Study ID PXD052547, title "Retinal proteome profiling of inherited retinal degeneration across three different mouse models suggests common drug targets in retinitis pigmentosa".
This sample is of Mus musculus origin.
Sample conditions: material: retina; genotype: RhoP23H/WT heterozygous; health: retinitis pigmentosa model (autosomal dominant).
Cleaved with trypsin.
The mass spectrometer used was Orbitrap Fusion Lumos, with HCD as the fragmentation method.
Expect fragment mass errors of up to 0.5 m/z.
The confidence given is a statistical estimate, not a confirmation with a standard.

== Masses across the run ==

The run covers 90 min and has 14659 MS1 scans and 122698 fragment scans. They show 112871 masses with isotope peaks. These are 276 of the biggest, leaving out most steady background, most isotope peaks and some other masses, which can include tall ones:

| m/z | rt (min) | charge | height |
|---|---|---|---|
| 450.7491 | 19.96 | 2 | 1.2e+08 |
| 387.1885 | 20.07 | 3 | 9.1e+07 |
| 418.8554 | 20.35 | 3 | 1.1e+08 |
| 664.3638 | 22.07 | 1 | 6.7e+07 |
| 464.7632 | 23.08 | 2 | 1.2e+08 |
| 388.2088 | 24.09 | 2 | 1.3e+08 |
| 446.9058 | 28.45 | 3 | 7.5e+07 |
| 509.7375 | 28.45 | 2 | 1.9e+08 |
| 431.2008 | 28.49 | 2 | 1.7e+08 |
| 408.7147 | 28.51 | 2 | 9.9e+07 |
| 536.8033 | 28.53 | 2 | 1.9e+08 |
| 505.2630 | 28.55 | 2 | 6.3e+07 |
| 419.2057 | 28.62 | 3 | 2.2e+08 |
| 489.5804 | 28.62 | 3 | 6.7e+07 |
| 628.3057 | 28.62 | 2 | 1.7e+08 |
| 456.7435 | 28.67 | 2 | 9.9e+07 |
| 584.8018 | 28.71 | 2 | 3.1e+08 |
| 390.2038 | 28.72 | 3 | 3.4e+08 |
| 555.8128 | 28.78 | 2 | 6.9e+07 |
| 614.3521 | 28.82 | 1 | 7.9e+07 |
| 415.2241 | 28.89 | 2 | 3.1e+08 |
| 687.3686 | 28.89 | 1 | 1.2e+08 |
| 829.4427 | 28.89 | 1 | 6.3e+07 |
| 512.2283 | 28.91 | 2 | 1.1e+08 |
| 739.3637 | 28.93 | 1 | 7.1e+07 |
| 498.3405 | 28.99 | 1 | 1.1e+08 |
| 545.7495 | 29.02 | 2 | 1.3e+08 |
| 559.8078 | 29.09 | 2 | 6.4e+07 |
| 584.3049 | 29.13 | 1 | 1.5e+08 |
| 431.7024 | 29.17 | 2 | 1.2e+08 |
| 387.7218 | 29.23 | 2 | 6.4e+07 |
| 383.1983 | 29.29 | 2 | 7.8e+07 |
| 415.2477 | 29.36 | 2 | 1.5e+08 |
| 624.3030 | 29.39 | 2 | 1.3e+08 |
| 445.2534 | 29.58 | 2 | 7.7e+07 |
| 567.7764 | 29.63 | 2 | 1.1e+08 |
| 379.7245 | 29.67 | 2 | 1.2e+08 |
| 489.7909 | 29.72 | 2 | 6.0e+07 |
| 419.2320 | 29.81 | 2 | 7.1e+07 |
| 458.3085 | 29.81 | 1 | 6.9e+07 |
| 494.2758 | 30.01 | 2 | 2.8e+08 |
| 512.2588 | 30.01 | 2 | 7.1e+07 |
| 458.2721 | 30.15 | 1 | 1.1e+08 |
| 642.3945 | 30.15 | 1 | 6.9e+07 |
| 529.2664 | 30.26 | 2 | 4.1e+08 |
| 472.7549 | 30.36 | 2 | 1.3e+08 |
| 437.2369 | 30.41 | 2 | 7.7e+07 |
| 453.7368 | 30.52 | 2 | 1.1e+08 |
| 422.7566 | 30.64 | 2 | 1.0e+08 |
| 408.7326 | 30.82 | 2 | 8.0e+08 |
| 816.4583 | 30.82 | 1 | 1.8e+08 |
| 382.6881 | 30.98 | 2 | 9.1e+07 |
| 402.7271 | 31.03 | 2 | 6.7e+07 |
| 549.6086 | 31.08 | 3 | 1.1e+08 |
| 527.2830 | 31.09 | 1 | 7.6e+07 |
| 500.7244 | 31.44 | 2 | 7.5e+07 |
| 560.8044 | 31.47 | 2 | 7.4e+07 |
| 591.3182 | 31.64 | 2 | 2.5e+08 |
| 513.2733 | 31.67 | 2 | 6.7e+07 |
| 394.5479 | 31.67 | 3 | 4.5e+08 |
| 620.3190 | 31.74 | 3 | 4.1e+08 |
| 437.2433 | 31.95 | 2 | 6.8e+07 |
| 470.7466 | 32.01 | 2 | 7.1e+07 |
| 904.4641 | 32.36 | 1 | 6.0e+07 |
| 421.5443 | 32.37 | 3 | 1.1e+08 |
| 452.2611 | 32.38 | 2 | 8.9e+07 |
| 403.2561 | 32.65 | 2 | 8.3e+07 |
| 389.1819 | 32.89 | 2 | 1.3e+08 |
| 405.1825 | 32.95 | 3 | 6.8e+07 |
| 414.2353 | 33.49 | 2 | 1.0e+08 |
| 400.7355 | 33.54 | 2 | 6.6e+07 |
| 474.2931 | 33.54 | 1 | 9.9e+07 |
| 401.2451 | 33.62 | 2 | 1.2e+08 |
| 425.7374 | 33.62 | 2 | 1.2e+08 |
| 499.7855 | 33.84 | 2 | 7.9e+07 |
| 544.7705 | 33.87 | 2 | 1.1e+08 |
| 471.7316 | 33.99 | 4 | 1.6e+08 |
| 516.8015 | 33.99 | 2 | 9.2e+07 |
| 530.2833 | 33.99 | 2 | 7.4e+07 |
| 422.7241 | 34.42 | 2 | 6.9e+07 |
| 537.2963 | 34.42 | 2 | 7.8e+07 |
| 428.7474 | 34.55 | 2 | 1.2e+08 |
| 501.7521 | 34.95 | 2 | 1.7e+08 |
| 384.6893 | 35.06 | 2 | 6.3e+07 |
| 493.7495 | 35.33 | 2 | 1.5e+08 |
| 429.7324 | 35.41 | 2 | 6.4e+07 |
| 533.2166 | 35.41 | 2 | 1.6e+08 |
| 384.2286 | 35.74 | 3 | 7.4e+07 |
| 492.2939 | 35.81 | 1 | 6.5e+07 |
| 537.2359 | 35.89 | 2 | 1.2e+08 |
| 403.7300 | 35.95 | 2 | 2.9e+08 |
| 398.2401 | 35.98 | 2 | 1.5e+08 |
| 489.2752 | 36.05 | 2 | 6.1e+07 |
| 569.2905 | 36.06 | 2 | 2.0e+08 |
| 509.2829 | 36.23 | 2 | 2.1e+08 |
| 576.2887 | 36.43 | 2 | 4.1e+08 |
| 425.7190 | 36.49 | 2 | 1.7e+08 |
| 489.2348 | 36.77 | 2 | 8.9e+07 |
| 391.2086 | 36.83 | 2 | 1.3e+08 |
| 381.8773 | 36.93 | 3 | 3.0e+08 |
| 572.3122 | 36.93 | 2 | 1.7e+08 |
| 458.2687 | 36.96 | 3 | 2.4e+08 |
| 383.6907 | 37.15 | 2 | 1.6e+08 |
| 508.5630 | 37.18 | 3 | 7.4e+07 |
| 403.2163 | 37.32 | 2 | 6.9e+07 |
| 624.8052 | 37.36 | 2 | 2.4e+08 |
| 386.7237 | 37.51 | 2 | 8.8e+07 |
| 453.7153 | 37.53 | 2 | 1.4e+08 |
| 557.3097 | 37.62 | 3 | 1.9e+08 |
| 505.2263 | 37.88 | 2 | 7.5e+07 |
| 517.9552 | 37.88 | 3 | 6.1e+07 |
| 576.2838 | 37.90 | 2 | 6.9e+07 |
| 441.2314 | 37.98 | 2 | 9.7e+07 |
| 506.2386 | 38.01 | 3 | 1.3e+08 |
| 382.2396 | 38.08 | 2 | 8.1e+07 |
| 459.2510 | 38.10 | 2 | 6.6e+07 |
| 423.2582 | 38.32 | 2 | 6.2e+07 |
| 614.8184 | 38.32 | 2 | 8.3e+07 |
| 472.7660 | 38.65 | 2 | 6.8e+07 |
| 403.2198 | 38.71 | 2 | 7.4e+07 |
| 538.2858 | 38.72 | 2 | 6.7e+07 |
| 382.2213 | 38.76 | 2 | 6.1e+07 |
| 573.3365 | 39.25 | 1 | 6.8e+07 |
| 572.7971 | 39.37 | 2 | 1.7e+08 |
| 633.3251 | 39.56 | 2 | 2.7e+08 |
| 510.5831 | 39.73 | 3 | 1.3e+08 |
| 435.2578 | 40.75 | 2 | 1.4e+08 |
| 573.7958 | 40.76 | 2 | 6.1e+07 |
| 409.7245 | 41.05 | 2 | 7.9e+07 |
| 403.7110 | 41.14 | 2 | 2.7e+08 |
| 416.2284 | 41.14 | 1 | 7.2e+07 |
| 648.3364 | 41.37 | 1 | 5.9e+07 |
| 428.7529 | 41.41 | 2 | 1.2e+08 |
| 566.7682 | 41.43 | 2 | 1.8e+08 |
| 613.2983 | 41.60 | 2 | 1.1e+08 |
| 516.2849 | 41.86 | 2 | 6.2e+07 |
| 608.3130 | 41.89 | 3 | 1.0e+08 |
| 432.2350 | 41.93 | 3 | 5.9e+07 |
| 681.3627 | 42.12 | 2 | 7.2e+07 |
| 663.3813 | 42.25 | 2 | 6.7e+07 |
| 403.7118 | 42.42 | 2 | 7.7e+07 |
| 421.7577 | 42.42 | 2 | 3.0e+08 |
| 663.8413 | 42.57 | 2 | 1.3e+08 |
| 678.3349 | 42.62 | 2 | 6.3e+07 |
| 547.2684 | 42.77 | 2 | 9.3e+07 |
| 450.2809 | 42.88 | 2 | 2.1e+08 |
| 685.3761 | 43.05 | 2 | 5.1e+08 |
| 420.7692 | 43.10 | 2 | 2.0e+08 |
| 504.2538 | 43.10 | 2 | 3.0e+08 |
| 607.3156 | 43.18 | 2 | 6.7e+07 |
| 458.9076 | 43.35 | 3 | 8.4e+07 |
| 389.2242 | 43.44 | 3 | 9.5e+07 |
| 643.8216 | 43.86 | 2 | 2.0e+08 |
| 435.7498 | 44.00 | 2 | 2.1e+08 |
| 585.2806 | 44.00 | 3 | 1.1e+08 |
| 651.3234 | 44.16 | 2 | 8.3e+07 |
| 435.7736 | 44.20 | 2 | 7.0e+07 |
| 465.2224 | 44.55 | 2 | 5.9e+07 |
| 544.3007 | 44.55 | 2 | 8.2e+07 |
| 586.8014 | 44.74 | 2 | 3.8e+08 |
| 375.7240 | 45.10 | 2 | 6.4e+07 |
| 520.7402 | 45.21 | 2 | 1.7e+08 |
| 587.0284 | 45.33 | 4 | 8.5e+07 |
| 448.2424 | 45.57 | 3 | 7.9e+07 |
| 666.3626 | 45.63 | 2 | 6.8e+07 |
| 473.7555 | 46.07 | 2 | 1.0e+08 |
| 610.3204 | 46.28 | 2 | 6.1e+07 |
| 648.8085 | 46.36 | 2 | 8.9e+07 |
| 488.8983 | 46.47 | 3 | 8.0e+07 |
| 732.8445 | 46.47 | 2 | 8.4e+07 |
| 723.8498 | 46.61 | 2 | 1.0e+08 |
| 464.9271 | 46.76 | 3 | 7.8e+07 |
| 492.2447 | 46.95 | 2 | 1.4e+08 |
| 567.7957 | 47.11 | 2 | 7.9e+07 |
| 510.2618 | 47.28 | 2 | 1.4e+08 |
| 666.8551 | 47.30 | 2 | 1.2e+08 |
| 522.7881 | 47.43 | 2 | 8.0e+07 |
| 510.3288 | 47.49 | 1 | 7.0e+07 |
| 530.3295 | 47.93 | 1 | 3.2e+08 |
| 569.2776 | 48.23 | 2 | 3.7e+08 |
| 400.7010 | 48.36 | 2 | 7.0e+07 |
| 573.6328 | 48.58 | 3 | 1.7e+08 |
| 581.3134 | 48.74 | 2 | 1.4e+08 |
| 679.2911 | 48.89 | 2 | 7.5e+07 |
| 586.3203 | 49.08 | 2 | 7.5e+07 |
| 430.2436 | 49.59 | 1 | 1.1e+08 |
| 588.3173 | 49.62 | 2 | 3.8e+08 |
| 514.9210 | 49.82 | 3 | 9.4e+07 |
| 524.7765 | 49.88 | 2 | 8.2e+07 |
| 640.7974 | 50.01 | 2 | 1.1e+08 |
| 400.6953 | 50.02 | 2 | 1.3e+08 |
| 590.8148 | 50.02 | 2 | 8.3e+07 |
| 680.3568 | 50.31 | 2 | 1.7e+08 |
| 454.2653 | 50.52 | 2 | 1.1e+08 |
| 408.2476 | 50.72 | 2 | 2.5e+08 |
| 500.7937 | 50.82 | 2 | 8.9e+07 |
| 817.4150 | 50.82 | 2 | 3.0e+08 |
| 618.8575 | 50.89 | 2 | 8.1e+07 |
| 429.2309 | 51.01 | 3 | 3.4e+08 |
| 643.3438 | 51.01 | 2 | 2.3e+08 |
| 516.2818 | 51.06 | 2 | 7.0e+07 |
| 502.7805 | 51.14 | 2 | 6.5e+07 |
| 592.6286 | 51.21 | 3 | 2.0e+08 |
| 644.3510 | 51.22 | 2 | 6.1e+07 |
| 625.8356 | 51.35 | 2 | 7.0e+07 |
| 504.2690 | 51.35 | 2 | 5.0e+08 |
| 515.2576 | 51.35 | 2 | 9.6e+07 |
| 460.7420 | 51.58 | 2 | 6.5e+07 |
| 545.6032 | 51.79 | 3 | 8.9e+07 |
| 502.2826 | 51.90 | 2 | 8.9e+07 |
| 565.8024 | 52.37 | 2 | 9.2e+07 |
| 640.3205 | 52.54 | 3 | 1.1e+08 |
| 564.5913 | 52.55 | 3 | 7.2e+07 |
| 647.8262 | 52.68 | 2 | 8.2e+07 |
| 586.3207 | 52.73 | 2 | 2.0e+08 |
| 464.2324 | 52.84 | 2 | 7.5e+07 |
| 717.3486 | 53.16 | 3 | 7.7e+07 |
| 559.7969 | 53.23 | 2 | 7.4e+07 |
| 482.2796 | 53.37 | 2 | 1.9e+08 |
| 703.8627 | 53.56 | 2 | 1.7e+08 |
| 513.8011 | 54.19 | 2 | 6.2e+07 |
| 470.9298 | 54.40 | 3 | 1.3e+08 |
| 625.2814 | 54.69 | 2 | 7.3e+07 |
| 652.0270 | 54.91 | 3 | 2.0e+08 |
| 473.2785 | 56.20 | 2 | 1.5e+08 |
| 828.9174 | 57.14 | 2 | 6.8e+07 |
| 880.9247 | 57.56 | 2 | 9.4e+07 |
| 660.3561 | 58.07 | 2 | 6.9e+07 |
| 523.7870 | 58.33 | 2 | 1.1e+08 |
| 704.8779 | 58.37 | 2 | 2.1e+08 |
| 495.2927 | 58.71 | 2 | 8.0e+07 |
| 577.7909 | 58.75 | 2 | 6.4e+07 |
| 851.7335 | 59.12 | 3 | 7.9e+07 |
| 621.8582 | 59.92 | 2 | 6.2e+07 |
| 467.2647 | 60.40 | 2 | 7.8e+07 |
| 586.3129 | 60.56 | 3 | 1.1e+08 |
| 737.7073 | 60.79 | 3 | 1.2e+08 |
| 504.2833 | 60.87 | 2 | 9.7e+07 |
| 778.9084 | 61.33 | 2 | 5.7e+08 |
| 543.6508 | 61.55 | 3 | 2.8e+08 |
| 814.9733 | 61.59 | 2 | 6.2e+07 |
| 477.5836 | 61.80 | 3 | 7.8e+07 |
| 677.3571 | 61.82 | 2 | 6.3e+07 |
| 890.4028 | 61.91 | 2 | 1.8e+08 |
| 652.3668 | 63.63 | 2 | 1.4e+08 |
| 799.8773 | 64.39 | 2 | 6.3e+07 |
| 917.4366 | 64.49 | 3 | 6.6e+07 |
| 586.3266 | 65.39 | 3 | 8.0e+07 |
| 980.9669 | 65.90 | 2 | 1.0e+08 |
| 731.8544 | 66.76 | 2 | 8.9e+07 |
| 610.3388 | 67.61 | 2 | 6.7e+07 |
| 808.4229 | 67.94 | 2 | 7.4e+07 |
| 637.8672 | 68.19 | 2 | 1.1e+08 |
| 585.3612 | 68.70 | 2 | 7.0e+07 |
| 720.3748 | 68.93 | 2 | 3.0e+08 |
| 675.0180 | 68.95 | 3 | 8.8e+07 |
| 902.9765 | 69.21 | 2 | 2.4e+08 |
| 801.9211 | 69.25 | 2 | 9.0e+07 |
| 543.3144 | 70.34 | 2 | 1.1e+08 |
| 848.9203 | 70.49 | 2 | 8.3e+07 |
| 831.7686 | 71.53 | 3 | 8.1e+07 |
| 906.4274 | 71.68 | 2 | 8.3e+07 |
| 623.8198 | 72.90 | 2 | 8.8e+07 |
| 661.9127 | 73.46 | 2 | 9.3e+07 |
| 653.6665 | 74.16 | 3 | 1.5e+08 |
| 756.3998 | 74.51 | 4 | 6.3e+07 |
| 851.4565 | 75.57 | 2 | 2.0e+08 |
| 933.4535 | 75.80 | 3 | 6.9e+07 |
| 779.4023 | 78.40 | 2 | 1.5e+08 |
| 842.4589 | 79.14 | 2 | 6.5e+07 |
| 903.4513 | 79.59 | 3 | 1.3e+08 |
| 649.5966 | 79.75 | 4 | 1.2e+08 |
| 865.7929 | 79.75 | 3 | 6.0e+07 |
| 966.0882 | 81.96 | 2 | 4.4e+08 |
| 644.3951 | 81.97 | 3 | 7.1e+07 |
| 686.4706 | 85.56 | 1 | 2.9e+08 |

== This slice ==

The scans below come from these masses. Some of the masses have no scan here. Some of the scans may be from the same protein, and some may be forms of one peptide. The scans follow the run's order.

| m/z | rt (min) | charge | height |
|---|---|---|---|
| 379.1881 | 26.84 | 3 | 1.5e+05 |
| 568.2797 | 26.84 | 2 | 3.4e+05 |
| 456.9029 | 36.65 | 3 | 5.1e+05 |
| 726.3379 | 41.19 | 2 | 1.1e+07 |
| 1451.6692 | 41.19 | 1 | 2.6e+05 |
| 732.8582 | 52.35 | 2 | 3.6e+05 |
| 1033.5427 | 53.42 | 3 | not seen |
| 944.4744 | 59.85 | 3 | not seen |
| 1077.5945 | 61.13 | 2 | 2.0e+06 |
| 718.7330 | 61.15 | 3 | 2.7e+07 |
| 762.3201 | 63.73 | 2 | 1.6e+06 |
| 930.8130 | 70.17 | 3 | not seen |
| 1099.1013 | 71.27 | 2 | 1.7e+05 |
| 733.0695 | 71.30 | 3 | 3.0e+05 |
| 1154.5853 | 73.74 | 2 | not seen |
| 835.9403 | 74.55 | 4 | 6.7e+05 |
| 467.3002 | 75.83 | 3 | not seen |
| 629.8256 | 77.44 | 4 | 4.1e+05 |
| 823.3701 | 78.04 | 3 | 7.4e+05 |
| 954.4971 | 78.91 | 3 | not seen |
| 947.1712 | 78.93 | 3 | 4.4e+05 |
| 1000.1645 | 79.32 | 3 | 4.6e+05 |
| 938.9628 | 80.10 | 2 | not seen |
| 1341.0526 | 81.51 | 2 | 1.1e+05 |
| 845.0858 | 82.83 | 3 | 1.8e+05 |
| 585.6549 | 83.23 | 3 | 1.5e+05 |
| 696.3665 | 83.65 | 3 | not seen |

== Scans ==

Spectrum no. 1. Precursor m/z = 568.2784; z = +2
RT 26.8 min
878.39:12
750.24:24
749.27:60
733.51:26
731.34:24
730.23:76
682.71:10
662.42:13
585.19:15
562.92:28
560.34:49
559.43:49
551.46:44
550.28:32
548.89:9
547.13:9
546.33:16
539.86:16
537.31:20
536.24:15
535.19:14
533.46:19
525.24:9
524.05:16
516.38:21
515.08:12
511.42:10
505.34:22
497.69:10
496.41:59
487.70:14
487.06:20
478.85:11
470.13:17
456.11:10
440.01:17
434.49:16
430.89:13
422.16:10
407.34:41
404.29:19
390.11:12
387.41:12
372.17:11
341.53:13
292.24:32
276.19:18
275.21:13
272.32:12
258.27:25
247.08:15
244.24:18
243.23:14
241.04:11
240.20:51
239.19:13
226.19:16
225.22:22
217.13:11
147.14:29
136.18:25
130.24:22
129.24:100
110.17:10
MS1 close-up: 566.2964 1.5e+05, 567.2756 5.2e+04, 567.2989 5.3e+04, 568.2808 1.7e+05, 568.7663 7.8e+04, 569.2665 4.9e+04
Interpreted peaks:
* 129.24 = y1-H2O
* 147.14 = y1
* 240.20 = b3-H2O
* 258.27 = b3
* 276.19 = y2
* 404.29 = y3
* 440.01 = y7++
* 496.41 = y8++
* 533.46 = y4
* 539.86 = y9++
* 559.43 = prec-H2O++
* 585.19 = b6-H2O
* 662.42 = y5
* 749.27 = y6
* 750.24 = y6 isotope
* 878.39 = y7
Best hit: GSIESEEKEK - near certain, 99%
Protein: Arginyl-tRNA--protein transferase 1 (Ate1, Q9Z2A5)

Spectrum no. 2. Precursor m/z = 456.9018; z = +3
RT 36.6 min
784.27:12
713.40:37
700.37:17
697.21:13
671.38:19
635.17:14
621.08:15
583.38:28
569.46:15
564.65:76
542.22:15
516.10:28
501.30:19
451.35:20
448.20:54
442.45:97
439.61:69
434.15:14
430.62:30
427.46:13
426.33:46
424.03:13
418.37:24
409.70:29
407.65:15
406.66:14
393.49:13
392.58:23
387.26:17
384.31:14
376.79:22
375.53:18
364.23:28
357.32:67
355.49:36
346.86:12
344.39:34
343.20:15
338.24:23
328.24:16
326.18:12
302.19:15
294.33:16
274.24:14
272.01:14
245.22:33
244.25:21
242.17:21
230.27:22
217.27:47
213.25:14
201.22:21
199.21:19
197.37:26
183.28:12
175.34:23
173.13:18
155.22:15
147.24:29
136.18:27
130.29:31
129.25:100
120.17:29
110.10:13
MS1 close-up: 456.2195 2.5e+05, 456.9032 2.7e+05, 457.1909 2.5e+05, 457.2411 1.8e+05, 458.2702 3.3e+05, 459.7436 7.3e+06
Interpreted peaks:
* 175.34 = y1
* 242.17 = b2
* 357.32 = y7++ or b7++
* 426.33 = y4
* 427.46 = y4 isotope
* 564.65 = y11++
* 621.08 = y12++
* 713.40 = y7 or b7
Best hit: QLMGLLGDDGPPR - toss-up, 50% or KLPFPDETHER - long shot, 25% or something else - long shot, 25%
Protein: Undifferentiated embryonic cell transcription factor 1 (Utf1, Q6J1H4), if the peptide is right

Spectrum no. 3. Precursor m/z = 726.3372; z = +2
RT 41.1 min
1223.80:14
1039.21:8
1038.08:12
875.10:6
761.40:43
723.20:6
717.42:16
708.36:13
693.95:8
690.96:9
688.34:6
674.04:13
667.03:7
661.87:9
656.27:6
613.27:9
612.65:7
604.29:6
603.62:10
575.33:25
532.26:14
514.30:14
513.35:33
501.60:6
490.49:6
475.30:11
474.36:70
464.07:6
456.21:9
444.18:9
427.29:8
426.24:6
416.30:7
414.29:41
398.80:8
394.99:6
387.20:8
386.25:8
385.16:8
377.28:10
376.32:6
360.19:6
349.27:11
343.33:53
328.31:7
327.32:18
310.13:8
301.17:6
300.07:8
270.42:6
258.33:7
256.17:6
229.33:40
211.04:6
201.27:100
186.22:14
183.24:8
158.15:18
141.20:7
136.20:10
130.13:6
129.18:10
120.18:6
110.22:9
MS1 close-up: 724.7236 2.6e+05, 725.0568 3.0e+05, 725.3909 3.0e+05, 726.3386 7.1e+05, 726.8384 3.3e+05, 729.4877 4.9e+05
Interpreted peaks:
* 129.18 = y1-H2O
* 136.20 = Y immonium
* 201.27 = a2
* 211.04 = b2-H2O
* 229.33 = b2
* 258.33 = y2-H2O
* 343.33 = b3
* 360.19 = y3-NH3
* 377.28 = y3
* 386.25 = a4
* 414.29 = b4
* 456.21 = y4-H2O
* 474.36 = y4
* 475.30 = y4 isotope
* 575.33 = y5
* 612.65 = y11++
* 717.42 = prec-H2O++
* 761.40 = y7
* 1223.80 = y11
Best hit: DINAYNGETPTEK - near certain, 99%
Protein: Peroxiredoxin-6 (Prdx6, O08709)

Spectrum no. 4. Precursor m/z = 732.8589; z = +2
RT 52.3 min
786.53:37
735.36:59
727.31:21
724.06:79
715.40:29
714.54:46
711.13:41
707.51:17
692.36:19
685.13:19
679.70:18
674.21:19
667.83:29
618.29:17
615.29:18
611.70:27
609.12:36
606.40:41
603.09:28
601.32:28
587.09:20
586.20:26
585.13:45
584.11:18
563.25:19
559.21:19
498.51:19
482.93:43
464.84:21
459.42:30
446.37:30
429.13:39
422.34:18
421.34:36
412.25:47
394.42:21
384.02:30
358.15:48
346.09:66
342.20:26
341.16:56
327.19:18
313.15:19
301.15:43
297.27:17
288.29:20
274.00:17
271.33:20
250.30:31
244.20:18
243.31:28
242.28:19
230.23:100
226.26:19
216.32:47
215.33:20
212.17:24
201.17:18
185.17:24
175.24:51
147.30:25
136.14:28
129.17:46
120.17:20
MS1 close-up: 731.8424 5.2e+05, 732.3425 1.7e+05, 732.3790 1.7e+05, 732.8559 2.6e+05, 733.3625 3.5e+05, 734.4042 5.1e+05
Interpreted peaks:
* 120.17 = F immonium
* 175.24 = y1
* 212.17 = b2-H2O
* 230.23 = b2
* 301.15 = b3
* 341.16 = b4-NH3
* 346.09 = y2
* 358.15 = b4
* 412.25 = b5-NH3
* 429.13 = b5
* 459.42 = y3
* 601.32 = b7
* 606.40 = y4
* 724.06 = prec-H2O++
* 735.36 = y5
Best hit: DNAGAATEEFIK(+43.01)R - very likely, 90%
Protein: Fructose-bisphosphate aldolase C (Aldoc, P05063)

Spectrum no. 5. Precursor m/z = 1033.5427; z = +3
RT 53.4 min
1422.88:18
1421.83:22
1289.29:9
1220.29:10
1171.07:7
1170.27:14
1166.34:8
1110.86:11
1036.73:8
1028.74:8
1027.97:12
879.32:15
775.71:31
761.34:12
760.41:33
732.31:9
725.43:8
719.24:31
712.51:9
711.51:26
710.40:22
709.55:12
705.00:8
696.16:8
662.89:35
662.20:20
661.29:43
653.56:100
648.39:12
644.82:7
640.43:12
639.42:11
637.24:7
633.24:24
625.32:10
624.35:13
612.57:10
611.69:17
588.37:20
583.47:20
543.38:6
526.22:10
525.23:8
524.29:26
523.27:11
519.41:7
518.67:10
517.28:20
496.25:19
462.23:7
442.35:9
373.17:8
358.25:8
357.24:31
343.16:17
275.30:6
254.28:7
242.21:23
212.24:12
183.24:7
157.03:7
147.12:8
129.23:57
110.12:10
Interpreted peaks:
* 110.12 = H immonium
* 129.23 = y1-H2O
* 147.12 = y1
* 157.03 = a2
* 242.21 = y2-H2O
* 254.28 = b3-H2O
* 357.24 = y3
* 358.25 = y3 isotope
* 462.23 = b8++
* 496.25 = a5
* 517.28 = y4
* 524.29 = b5
* 525.23 = b5 isotope
* 583.47 = b10++
* 588.37 = y5
* 661.29 = b6
* 662.20 = b6 isotope
* 711.51 = y13++
* 719.24 = b13++
* 725.43 = y6
* 760.41 = b7
* 761.34 = b7 isotope
* 775.71 = y14++ or b14++
* 1036.73 = b9
* 1110.86 = b20++
* 1170.27 = y21++
* 1421.83 = y13
* 1422.88 = y13 isotope
Best hit: ALSDHHVYLEGTLLKPNMVTPGHAC(+57.02)PIK - near certain, 99%
Protein: Fructose-bisphosphate aldolase C (Aldoc, P05063)

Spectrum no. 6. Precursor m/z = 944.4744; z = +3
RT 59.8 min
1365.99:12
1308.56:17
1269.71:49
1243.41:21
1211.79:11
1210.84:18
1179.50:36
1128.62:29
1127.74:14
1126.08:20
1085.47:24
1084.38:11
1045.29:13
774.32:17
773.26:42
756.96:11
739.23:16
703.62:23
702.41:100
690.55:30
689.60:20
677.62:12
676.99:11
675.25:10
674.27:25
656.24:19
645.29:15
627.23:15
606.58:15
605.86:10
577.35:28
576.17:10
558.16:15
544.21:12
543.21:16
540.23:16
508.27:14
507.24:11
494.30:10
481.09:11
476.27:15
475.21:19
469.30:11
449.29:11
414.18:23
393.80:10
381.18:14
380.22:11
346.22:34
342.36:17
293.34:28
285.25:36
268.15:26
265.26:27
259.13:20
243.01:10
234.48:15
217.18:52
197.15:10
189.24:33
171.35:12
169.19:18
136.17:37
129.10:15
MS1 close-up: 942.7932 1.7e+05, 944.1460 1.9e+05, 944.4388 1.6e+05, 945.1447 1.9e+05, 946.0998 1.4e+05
Interpreted peaks:
* 129.10 = y1-H2O
* 189.24 = a2
* 217.18 = b2
* 346.22 = b3
* 475.21 = b4
* 558.16 = b5-H2O
* 576.17 = b5
* 577.35 = y11++
* 605.86 = b11++ or y12++
* 645.29 = b6-H2O
* 702.41 = y6
* 773.26 = y7
* 774.32 = y7 isotope
* 1085.47 = y21++
* 1128.62 = y22++
* 1179.50 = y23++
* 1210.84 = y12
* 1211.79 = y12 isotope
* 1308.56 = y25++
Best hit: SEEETSPLVTHQN(+0.98)PAGPVAIAPELESK - toss-up, 40% or SEEETSPLVTHQ(+0.98)NPAGPVAIAPELESK - long shot, 25% or SEEETSPLVTHQNPAGPVAIAPELESK with an M+1 precursor - long shot, 10% or something else - long shot, 25%
Protein: Neutral amino acid transporter A (Slc1a4, O35874), if the peptide is right

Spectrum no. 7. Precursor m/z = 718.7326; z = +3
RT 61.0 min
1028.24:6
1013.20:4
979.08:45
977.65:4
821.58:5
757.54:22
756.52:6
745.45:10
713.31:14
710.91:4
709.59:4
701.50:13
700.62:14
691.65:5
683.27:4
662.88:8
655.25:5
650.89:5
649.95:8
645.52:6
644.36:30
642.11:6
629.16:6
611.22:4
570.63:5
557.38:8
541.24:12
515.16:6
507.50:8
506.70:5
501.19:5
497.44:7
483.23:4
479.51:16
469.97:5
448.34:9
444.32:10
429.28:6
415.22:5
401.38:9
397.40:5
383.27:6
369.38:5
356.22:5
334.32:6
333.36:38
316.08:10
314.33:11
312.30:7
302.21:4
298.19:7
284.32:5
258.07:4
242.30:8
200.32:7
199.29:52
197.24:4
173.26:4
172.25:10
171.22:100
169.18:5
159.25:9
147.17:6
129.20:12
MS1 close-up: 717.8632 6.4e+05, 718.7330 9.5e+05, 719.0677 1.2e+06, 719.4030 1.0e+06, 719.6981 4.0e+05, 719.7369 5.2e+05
Interpreted peaks:
* 129.20 = y1-H2O
* 147.17 = y1
* 159.25 = W immonium
* 171.22 = a2
* 199.29 = b2
* 314.33 = b3
* 333.36 = y2
* 401.38 = b4
* 448.34 = y3
* 644.36 = y5
* 645.52 = y5 isotope
* 649.95 = y12++
* 700.62 = y13++
* 745.45 = y6
* 1028.24 = y19++
Best hit: VVDSLQLTGTKPVATPVDWK - near certain, 99%
Protein: Peroxiredoxin-6 (Prdx6, O08709)

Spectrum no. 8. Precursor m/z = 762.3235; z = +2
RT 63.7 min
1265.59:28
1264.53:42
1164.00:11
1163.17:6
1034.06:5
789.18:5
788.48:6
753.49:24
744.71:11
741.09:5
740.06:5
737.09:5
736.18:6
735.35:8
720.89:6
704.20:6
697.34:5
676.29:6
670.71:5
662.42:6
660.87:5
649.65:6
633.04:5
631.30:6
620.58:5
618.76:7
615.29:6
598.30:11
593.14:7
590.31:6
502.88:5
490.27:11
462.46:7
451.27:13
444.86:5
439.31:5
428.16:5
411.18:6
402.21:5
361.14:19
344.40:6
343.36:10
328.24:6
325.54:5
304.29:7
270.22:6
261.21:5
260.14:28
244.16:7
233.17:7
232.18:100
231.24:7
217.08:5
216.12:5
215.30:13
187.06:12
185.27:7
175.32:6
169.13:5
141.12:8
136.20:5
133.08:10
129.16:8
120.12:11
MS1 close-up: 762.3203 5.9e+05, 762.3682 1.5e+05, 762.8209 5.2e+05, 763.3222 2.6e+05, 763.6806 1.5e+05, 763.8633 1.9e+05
Interpreted peaks:
* 120.12 = F immonium
* 133.08 = a1
* 232.18 = a2
* 260.14 = b2
* 304.29 = y2
* 361.14 = b3
* 451.27 = y3
* 490.27 = b4
* 598.30 = y4
* 753.49 = prec-H2O++
* 1264.53 = y9
* 1265.59 = y9 isotope
Best hit: C(+57.02)VTEEC(+57.02)FFFER - near certain, 99%
Protein: Fibroblast growth factor 2 (Fgf2, P15655)

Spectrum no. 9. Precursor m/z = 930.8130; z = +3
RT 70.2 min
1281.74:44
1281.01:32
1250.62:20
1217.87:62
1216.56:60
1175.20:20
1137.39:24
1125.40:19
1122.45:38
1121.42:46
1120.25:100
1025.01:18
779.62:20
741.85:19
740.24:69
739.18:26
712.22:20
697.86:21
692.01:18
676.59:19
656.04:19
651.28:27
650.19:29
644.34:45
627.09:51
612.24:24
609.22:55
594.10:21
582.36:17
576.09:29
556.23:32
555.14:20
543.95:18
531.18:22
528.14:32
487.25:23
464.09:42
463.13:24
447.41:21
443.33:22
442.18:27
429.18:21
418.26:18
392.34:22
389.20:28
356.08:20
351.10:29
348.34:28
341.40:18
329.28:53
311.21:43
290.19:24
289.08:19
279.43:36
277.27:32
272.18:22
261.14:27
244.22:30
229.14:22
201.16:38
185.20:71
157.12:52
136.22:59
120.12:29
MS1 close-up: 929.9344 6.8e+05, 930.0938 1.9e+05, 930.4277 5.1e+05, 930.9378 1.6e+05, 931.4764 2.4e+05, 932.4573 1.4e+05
Interpreted peaks:
* 120.12 = F immonium
* 157.12 = a2
* 185.20 = b2
* 244.22 = y2 or a3
* 272.18 = b3
* 311.21 = b4-H2O
* 329.28 = b4
* 442.18 = b5
* 487.25 = y4
* 712.22 = b15++
* 740.24 = b16++
* 1025.01 = y20++
* 1175.20 = y23++
* 1216.56 = b25++
* 1250.62 = b13
Best hit: (+42.01)-AASGITSLPALPEDGGAAFPPGHFKDPK - very likely, 90%
Protein: Fibroblast growth factor 2 (Fgf2, P15655)

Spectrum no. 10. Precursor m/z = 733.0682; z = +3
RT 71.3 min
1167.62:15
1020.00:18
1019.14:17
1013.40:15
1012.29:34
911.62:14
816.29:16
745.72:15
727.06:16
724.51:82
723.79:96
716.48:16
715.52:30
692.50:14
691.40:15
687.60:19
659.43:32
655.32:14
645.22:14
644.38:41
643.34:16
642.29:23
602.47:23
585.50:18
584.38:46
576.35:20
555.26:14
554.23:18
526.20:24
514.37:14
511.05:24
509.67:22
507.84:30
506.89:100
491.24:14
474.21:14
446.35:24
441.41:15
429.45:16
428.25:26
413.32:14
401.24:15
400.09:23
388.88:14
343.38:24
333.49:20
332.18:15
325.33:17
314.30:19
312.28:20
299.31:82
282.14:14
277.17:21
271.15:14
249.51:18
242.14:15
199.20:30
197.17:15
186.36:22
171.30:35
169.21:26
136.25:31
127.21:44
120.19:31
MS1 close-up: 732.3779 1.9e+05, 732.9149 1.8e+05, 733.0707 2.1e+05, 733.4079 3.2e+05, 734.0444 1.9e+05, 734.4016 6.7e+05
Compared with scan 7, the neutral mass is about 43.01 Da heavier. Shared peaks include that scan's b2, b3 and y5.
Interpreted peaks:
* 171.30 = a2
* 199.20 = b2
* 314.30 = b3
* 506.89 = y9++
* 514.37 = b5
* 642.29 = b6
* 644.38 = y5
* 645.22 = y5 isotope
* 691.40 = b13++
* 816.29 = y7
* 1012.29 = y9
* 1013.40 = y9 isotope
* 1167.62 = b11-H2O
Best hit: VVDSLQLTGTK(+43.01)PVATPVDWK - very likely, 90%
Protein: Peroxiredoxin-6 (Prdx6, O08709)

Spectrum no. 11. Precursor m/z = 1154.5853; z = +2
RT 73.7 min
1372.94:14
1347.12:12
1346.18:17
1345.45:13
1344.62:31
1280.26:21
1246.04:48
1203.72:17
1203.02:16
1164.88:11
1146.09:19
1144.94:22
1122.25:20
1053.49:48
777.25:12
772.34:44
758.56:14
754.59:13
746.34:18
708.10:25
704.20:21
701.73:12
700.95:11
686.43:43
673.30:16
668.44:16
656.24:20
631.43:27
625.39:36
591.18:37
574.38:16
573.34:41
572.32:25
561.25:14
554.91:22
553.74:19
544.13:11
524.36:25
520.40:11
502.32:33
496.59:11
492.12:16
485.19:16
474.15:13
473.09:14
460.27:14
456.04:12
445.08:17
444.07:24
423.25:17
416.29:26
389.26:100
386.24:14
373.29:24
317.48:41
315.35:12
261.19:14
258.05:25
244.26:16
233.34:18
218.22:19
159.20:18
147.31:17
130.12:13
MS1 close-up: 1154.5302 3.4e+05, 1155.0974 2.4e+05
Interpreted peaks:
* 130.12 = y1-NH3
* 147.31 = y1
* 218.22 = y2
* 317.48 = y3
* 416.29 = y4
* 573.34 = b5-H2O
* 591.18 = b5
* 631.43 = y6
* 686.43 = b6-H2O
* 704.20 = b6
* 746.34 = y7
* 1053.49 = y20++
* 1144.94 = prec-H2O++
* 1372.94 = y14
Best hit: TTPYQIAC(+57.02)GISQGLADNTVVAK with an M+1 precursor - toss-up, 50% or TTPYQIAC(+57.02)GISQ(+0.98)GLADNTVVAK - long shot, 35% or something else - long shot, 15%
Protein: Threonine--tRNA ligase 1, cytoplasmic (Tars1, Q9D0R2)

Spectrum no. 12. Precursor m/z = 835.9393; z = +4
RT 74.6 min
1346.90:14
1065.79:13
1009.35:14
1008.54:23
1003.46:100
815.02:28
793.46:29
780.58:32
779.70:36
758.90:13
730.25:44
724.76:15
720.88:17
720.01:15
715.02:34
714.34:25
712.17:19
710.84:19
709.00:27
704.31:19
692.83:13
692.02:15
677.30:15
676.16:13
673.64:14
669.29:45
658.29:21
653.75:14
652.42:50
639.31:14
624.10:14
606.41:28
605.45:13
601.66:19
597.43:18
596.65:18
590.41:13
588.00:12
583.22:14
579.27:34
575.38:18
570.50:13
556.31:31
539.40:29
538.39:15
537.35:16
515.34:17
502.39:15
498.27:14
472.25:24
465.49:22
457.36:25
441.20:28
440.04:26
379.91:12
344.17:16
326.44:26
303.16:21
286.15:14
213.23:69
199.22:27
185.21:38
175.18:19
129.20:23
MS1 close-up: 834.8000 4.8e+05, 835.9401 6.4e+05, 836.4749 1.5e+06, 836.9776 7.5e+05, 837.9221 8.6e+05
Interpreted peaks: none made
Best hit: not identified

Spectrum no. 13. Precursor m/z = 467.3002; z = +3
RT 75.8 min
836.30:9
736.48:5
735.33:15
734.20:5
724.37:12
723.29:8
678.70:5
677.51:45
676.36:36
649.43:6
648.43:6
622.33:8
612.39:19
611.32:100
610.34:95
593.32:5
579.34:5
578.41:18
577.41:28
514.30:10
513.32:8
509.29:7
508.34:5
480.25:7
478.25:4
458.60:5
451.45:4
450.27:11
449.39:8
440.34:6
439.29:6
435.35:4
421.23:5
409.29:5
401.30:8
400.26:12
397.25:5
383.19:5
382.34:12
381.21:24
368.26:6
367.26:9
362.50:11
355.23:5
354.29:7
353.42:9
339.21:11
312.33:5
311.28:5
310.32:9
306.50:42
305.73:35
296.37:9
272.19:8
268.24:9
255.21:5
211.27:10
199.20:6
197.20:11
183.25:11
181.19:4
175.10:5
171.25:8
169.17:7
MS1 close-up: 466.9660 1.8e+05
Interpreted peaks:
* 169.17 = b2
* 175.10 = y1
* 268.24 = b3
* 272.19 = y2
* 305.73 = y5++
* 339.21 = b7++
* 362.50 = y6++
* 381.21 = b4
* 400.26 = y3
* 450.27 = a5
* 478.25 = b5
* 513.32 = y4
* 577.41 = b6
* 593.32 = y5-NH3
* 610.34 = y5
* 676.36 = b7
Best hit: APVLPVVLPLQPR with an M+1 precursor - very likely, 90% or IPVPGIVLTVHVR - long shot, 5%
Protein: Rod outer segment membrane protein 1 (Rom1, P32958)

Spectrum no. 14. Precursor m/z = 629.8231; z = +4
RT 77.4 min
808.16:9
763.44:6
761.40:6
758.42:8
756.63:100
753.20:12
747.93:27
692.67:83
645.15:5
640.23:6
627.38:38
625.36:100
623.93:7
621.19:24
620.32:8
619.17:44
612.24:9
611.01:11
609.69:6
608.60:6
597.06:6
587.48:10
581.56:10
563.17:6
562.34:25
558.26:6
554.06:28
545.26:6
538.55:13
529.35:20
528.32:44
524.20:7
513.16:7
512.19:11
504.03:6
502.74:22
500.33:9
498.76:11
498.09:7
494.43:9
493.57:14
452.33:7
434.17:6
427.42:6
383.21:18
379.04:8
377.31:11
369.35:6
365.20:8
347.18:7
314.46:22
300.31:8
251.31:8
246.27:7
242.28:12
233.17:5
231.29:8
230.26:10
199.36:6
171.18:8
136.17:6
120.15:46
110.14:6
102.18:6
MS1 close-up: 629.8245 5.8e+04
Interpreted peaks:
* 120.15 = F immonium
* 136.17 = Y immonium
* 233.17 = b2-H2O
* 246.27 = y2
* 251.31 = b2
* 314.46 = b5++
* 347.18 = b3-H2O
* 365.20 = b3
* 377.31 = y6++
* 379.04 = b6++
* 383.21 = y3
* 452.33 = b7++
* 502.74 = b8++
* 512.19 = y4
* 528.32 = b4
* 529.35 = b4 isotope
* 538.55 = y13+++
* 562.34 = y9++
* 587.48 = y14+++
* 619.17 = y10++
* 625.36 = y5
* 627.38 = b5
* 640.23 = b10++
* 692.67 = y11++
* 753.20 = y6
* 756.63 = y12++
Best hit: HLNYVEFTQFLQELQLEHAR with an M+1 precursor - likely, 75% or HLNYVEFTQ(+0.98)FLQELQLEHAR - long shot, 5% or something else - long shot, 20%
Protein: Electrogenic aspartate/glutamate antiporter SLC25A12, mitochondrial (Slc25a12, Q8BH59)

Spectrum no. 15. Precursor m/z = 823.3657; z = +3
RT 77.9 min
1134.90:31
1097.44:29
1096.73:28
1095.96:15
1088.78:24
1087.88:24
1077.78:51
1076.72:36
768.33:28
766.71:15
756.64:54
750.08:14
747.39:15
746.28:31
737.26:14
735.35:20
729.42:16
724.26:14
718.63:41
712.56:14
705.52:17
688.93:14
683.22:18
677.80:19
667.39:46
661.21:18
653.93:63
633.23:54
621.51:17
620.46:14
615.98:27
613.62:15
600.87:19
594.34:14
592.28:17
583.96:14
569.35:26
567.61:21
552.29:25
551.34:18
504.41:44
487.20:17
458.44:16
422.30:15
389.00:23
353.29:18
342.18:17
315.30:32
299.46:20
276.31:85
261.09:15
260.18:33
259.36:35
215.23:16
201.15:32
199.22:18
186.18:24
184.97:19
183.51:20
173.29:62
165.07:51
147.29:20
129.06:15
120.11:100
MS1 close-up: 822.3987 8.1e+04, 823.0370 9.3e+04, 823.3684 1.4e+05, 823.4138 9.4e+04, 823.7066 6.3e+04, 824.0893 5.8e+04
Interpreted peaks:
* 120.11 = F immonium
* 129.06 = y1-H2O
* 147.29 = y1
* 276.31 = b2
* 422.30 = b7++
* 487.20 = y4-NH3
* 504.41 = y4
* 552.29 = b9++
* 633.23 = y5
* 688.93 = y17+++
* 729.42 = y6-NH3
* 746.28 = y6
* 747.39 = y6 isotope
* 756.64 = y12++
* 1095.96 = b18-H2O++
* 1097.44 = y18++
Best hit: FQQ(+0.98)DDAHIFC(+57.02)AMEQIEDEIK - toss-up, 50% or FQQDDAHIFC(+57.02)AMEQIEDEIK with an M+1 precursor - toss-up, 40%
Protein: Threonine--tRNA ligase 1, cytoplasmic (Tars1, Q9D0R2)

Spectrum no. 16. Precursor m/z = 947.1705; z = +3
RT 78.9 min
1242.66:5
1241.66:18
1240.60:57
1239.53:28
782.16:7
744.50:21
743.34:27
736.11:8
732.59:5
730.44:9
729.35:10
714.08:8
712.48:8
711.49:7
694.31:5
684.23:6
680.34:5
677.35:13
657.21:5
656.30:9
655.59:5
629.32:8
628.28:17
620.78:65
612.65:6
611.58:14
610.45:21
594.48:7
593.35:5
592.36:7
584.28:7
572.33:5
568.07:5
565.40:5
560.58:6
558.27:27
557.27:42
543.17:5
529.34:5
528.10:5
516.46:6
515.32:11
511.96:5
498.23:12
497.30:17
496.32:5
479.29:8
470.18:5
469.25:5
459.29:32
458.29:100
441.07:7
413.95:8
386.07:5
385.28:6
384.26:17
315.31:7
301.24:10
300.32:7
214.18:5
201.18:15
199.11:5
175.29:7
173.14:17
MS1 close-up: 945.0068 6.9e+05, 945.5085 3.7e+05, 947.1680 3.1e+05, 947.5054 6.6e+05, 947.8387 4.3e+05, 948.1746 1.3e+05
Interpreted peaks:
* 173.14 = a2
* 201.18 = b2
* 458.29 = y3
* 459.29 = y3 isotope
* 497.30 = b5-H2O
* 515.32 = b5
* 557.27 = y4
* 620.78 = y11++
* 628.28 = b6
* 629.32 = b6 isotope
* 656.30 = y5
* 677.35 = y12++
* 680.34 = b14++
* 729.35 = b7
* 743.34 = y6
* 1239.53 = y11
* 1240.60 = b25++
Best hit: TVVNTITGSTNVGDQLPTGQLSVVPWR - near certain, 99%
Protein: AP-3 complex subunit mu-2 (Ap3m2, Q8R2R9)

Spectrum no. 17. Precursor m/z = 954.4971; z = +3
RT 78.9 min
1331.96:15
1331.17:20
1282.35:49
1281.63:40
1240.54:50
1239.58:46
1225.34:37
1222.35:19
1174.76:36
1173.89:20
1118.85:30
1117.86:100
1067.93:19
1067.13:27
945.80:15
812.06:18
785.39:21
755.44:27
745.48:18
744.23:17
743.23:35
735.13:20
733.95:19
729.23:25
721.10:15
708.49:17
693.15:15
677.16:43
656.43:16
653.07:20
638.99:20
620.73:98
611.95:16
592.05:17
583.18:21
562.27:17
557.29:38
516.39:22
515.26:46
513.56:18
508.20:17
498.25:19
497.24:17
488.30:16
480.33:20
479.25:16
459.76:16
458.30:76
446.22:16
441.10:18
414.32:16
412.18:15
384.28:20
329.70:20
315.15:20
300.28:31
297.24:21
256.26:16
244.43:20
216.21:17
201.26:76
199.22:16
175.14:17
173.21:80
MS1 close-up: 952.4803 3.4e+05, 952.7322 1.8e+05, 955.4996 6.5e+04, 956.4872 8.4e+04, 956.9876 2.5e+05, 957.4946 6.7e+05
Compared with scan 16, the neutral mass is about 21.98 Da heavier. The peaks in common include scan 16's b5, b7, y3, y4, y5, y6, y11 and y12++.
Interpreted peaks:
* 173.21 = a2
* 175.14 = y1
* 201.26 = b2
* 300.28 = b3
* 414.32 = b4
* 458.30 = y3
* 497.24 = b5-H2O
* 498.25 = b5-NH3
* 515.26 = b5
* 557.29 = y4
* 656.43 = y5
* 677.16 = y12++
* 729.23 = b7
* 743.23 = y6
* 744.23 = y6 isotope
* 755.44 = b15++
* 812.06 = b16++
* 1067.13 = y20++
* 1117.86 = y21++
* 1173.89 = y22++
* 1239.58 = y11
* 1281.63 = y24++
* 1331.17 = y25++
Best hit: TVVNTITGSTNVGDQLPTGQLSVVPWR, carrying a sodium ion in place of a proton (+21.982 Da) at an undetermined site - very likely, 90%
Protein: AP-3 complex subunit mu-2 (Ap3m2, Q8R2R9)

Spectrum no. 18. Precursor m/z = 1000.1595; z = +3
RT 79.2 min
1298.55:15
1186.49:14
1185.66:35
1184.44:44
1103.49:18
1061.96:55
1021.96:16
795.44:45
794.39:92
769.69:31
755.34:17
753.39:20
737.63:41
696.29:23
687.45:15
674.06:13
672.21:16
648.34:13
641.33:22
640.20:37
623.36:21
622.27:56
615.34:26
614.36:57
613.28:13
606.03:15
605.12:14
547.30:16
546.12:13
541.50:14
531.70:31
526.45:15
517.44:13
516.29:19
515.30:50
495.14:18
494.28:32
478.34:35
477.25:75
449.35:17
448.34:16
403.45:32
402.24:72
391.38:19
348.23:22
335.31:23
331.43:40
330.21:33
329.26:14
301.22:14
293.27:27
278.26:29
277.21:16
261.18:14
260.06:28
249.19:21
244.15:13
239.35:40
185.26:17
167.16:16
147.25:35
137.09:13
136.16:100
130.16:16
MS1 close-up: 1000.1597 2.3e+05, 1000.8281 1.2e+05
Interpreted peaks:
* 130.16 = y1-NH3
* 136.16 = Y immonium
* 147.25 = y1
* 239.35 = b2
* 260.06 = y2
* 331.43 = y3
* 402.24 = b3
* 494.28 = y4
* 515.30 = b4
* 516.29 = b4 isotope
* 531.70 = b9++
* 614.36 = b5
* 615.34 = b5 isotope
* 622.27 = y5
* 737.63 = y6
* 769.69 = b13++
* 794.39 = y7
* 1184.44 = y10
* 1298.55 = y22++
Best hit: THYIVGYNLPSYEYLYNLGDQYALK with an M+1 precursor - toss-up, 60% or THYIVGYNLPSYEYLYN(+0.98)LGDQYALK - long shot, 15% or something else - long shot, 25%
Protein: Dolichyl-diphosphooligosaccharide--protein glycosyltransferase subunit 1 (Rpn1, Q91YQ5), if the peptide is right

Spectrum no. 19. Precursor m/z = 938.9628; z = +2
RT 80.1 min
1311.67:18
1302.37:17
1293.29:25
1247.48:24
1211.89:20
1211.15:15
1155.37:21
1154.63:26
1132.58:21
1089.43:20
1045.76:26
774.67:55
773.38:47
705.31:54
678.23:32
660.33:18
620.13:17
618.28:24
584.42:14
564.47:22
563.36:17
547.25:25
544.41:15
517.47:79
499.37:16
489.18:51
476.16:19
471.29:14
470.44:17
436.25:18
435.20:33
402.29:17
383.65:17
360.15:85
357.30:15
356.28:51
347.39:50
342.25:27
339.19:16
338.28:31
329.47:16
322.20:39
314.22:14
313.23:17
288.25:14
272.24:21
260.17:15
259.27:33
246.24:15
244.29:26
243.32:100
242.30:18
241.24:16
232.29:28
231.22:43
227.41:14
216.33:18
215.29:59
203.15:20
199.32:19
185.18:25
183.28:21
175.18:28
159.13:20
Interpreted peaks:
* 175.18 = y1
* 215.29 = a2
* 243.32 = b2
* 322.20 = y2
* 338.28 = b3-H2O
* 356.28 = b3
* 357.30 = b3 isotope
* 435.20 = y3
* 563.36 = y4
* 584.42 = b5
* 773.38 = y6
Best hit: EIILDDDEC(+57.02)PLQIFR with an M+1 precursor - likely, 75% or EIILDDDEC(+57.02)PLQ(+0.98)IFR - long shot, 10%
Protein: Afadin (Afdn, Q9QZQ1)

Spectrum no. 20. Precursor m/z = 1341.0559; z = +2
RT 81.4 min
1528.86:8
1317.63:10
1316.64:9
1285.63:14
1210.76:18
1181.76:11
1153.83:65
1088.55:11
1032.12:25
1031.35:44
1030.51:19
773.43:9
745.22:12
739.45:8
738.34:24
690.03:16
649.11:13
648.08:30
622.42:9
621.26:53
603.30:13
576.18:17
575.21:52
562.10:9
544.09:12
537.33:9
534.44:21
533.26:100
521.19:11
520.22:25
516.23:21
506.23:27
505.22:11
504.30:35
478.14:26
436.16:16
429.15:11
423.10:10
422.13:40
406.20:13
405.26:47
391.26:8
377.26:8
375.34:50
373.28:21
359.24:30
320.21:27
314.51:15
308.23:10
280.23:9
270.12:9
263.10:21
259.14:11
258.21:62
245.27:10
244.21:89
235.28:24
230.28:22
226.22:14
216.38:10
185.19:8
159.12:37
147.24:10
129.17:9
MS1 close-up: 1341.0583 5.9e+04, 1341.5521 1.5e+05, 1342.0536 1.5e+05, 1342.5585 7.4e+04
Interpreted peaks:
* 129.17 = y1-H2O
* 147.24 = y1
* 159.12 = W immonium
* 226.22 = y2-H2O
* 235.28 = a2
* 244.21 = y2
* 263.10 = b2
* 320.21 = b3
* 375.34 = y3
* 504.30 = y4
* 505.22 = y4 isotope
* 506.23 = b4
* 575.21 = y5
* 576.18 = y5 isotope
* 603.30 = b5-H2O
* 621.26 = b5
* 622.42 = b5 isotope
* 738.34 = y6
* 739.45 = y6 isotope
* 1031.35 = y17++
* 1088.55 = y18++
* 1181.76 = y19++
* 1316.64 = y11
Best hit: DFGWDPC(+57.02)FQPDGYEQTYAEMPK - near certain, 99%
Protein: Inosine triphosphate pyrophosphatase (Itpa, Q9D892)

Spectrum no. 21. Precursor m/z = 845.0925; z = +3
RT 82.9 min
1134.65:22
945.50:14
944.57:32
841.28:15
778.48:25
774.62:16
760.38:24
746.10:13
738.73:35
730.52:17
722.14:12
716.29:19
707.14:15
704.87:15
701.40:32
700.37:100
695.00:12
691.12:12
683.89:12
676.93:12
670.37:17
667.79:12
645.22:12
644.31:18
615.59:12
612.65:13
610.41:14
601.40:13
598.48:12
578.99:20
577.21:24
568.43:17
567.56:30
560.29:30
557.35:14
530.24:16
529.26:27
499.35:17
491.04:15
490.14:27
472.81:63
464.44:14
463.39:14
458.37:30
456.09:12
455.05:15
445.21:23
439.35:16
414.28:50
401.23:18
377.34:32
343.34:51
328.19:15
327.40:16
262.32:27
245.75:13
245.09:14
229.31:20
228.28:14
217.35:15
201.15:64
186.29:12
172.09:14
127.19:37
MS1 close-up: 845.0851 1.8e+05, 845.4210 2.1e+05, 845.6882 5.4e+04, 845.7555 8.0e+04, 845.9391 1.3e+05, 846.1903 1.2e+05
Relative to scan 3, this peptide measures about 1081.60 Da heavier. Recurring here: that scan's b2, b3 and b4.
Interpreted peaks:
* 201.15 = a2
* 229.31 = b2
* 245.75 = y4++
* 262.32 = y2
* 343.34 = b3
* 377.34 = y3
* 414.28 = b4
* 472.81 = y8++
* 560.29 = b5-NH3
* 577.21 = b5
* 700.37 = y6
* 701.40 = y6 isotope
* 738.73 = b13++
* 778.48 = y13++
* 944.57 = y8
* 945.50 = y8 isotope
Best hit: DINAYNGETPTEK(+43.01)LPFPIIDDK - very likely, 90%
Protein: Peroxiredoxin-6 (Prdx6, O08709)

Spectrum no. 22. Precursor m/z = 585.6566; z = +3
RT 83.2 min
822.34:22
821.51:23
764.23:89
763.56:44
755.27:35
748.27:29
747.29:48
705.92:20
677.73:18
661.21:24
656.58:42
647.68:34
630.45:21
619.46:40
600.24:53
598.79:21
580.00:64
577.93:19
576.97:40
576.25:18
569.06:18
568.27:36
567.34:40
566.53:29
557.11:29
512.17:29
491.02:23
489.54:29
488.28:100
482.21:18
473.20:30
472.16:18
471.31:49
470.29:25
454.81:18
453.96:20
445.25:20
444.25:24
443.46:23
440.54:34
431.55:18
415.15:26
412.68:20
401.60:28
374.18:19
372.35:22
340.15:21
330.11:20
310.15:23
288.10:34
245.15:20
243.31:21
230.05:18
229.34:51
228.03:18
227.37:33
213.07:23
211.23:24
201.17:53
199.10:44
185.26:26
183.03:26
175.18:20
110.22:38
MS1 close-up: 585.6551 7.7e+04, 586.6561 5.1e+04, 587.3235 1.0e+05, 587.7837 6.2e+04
Interpreted peaks:
* 110.22 = H immonium
* 175.18 = y1
* 201.17 = a2 or y3++
* 288.10 = y2
* 470.29 = y4-H2O
* 471.31 = y13+++ or y4-NH3
* 488.28 = y4
* 580.00 = prec-H2O+++
* 600.24 = y11++
* 619.46 = y5
* 677.73 = b13++
* 747.29 = y7
* 748.27 = y7 isotope
* 764.23 = y14++
* 821.51 = y15++
Best hit: IDDVLHTLTGAMSLLR - near certain, 99%
Protein: Afadin (Afdn, Q9QZQ1)

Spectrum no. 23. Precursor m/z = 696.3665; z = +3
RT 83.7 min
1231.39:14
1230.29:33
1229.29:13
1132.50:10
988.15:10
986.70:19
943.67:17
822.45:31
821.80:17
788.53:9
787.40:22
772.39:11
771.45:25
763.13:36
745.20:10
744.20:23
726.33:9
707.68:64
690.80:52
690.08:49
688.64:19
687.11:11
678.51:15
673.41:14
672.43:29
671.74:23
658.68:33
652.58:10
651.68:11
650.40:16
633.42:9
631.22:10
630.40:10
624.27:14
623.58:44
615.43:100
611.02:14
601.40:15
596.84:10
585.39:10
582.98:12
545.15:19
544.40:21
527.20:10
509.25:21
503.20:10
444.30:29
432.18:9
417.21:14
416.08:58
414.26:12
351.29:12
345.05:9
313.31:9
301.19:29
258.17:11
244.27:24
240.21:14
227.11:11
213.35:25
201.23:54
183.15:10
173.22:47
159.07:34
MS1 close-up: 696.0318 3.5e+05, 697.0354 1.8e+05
Interpreted peaks:
* 159.07 = W immonium
* 173.22 = a2
* 183.15 = b2-H2O
* 201.23 = b2
* 240.21 = b3-H2O
* 258.17 = b3
* 301.19 = y5++
* 345.05 = y6++
* 351.29 = y3
* 444.30 = b4
* 601.40 = y5
* 615.43 = y11++
* 650.40 = b12++
* 658.68 = y18+++
* 688.64 = y6
* 690.08 = prec-H2O+++
* 707.68 = y13++
* 726.33 = b7-H2O
* 771.45 = y14++
* 787.40 = y7
* 788.53 = y7 isotope
* 943.67 = y17++
* 1132.50 = y10
Best hit: ISGWTQALPDMVVSHLFGK with an M+1 precursor - very likely, 90%
Protein: Protein NDRG1 (Ndrg1, Q62433)

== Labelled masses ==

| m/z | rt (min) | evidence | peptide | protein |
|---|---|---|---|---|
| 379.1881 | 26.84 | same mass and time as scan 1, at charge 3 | GSIESEEKEK | Ate1 |
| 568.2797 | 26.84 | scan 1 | GSIESEEKEK | Ate1 |
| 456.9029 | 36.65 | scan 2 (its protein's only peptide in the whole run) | QLMGLLGDDGPPR (uncertain) | Utf1, if the peptide is right (rests on one peptide) |
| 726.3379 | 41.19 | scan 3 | DINAYNGETPTEK | Prdx6 |
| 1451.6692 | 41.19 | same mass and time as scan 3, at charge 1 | DINAYNGETPTEK | Prdx6 |
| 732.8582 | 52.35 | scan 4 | DNAGAATEEFIK(+43.01)R | Aldoc |
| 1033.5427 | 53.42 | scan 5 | ALSDHHVYLEGTLLKPNMVTPGHAC(+57.02)PIK | Aldoc |
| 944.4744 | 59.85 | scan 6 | SEEETSPLVTHQN(+0.98)PAGPVAIAPELESK (only a guess) | Slc1a4, if the peptide is right |
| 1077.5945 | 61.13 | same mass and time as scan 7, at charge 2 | VVDSLQLTGTKPVATPVDWK | Prdx6 |
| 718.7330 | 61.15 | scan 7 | VVDSLQLTGTKPVATPVDWK | Prdx6 |
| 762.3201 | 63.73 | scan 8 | C(+57.02)VTEEC(+57.02)FFFER | Fgf2 |
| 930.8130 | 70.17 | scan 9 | (+42.01)-AASGITSLPALPEDGGAAFPPGHFKDPK | Fgf2 |
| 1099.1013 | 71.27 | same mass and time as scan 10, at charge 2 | VVDSLQLTGTK(+43.01)PVATPVDWK | Prdx6 |
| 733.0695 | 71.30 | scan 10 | VVDSLQLTGTK(+43.01)PVATPVDWK | Prdx6 |
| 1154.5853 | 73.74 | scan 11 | TTPYQIAC(+57.02)GISQGLADNTVVAK with an M+1 precursor (uncertain) | Tars1 |
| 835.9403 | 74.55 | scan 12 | unknown | - |
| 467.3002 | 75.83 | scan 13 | APVLPVVLPLQPR with an M+1 precursor | Rom1 |
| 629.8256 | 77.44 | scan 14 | HLNYVEFTQFLQELQLEHAR with an M+1 precursor (modification uncertain) | Slc25a12 |
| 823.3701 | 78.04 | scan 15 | FQQ(+0.98)DDAHIFC(+57.02)AMEQIEDEIK (uncertain) | Tars1 |
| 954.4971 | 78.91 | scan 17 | TVVNTITGSTNVGDQLPTGQLSVVPWR with a sodium ion in place of a proton (+21.982 Da); the site is not settled | Ap3m2 |
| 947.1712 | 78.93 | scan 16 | TVVNTITGSTNVGDQLPTGQLSVVPWR | Ap3m2 |
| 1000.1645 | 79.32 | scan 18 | THYIVGYNLPSYEYLYNLGDQYALK with an M+1 precursor (uncertain) | Rpn1, if the peptide is right |
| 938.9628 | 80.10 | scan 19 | EIILDDDEC(+57.02)PLQIFR with an M+1 precursor (uncertain) | Afdn |
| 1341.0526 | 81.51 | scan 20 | DFGWDPC(+57.02)FQPDGYEQTYAEMPK | Itpa |
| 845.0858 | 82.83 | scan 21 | DINAYNGETPTEK(+43.01)LPFPIIDDK | Prdx6 |
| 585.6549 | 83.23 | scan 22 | IDDVLHTLTGAMSLLR | Afdn |
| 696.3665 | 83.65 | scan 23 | ISGWTQALPDMVVSHLFGK with an M+1 precursor | Ndrg1 |

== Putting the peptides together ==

- Scans 3, 7, 10 and 21: 3 peptides of Peroxiredoxin-6 (Prdx6, O08709). These scans cover residues 85-106 and 163-182 of its 224 residues.
- Scans 4 and 5: 2 peptides of Fructose-bisphosphate aldolase C (Aldoc, P05063). These scans cover residues 216-243 and 319-331 of its 363 residues.
- Scans 8 and 9: 2 peptides of Fibroblast growth factor 2 (Fgf2, P15655). These scans cover residues 2-29 and 95-105 of its 154 residues.
- Scans 11 and 15: 2 peptides of Threonine--tRNA ligase 1, cytoplasmic (Tars1, Q9D0R2). These scans cover residues 99-120 and 457-476 of its 722 residues.
- Scans 19 and 22: 2 peptides of Afadin (Afdn, Q9QZQ1). These scans cover residues 316-330 and 759-774 of its 1820 residues.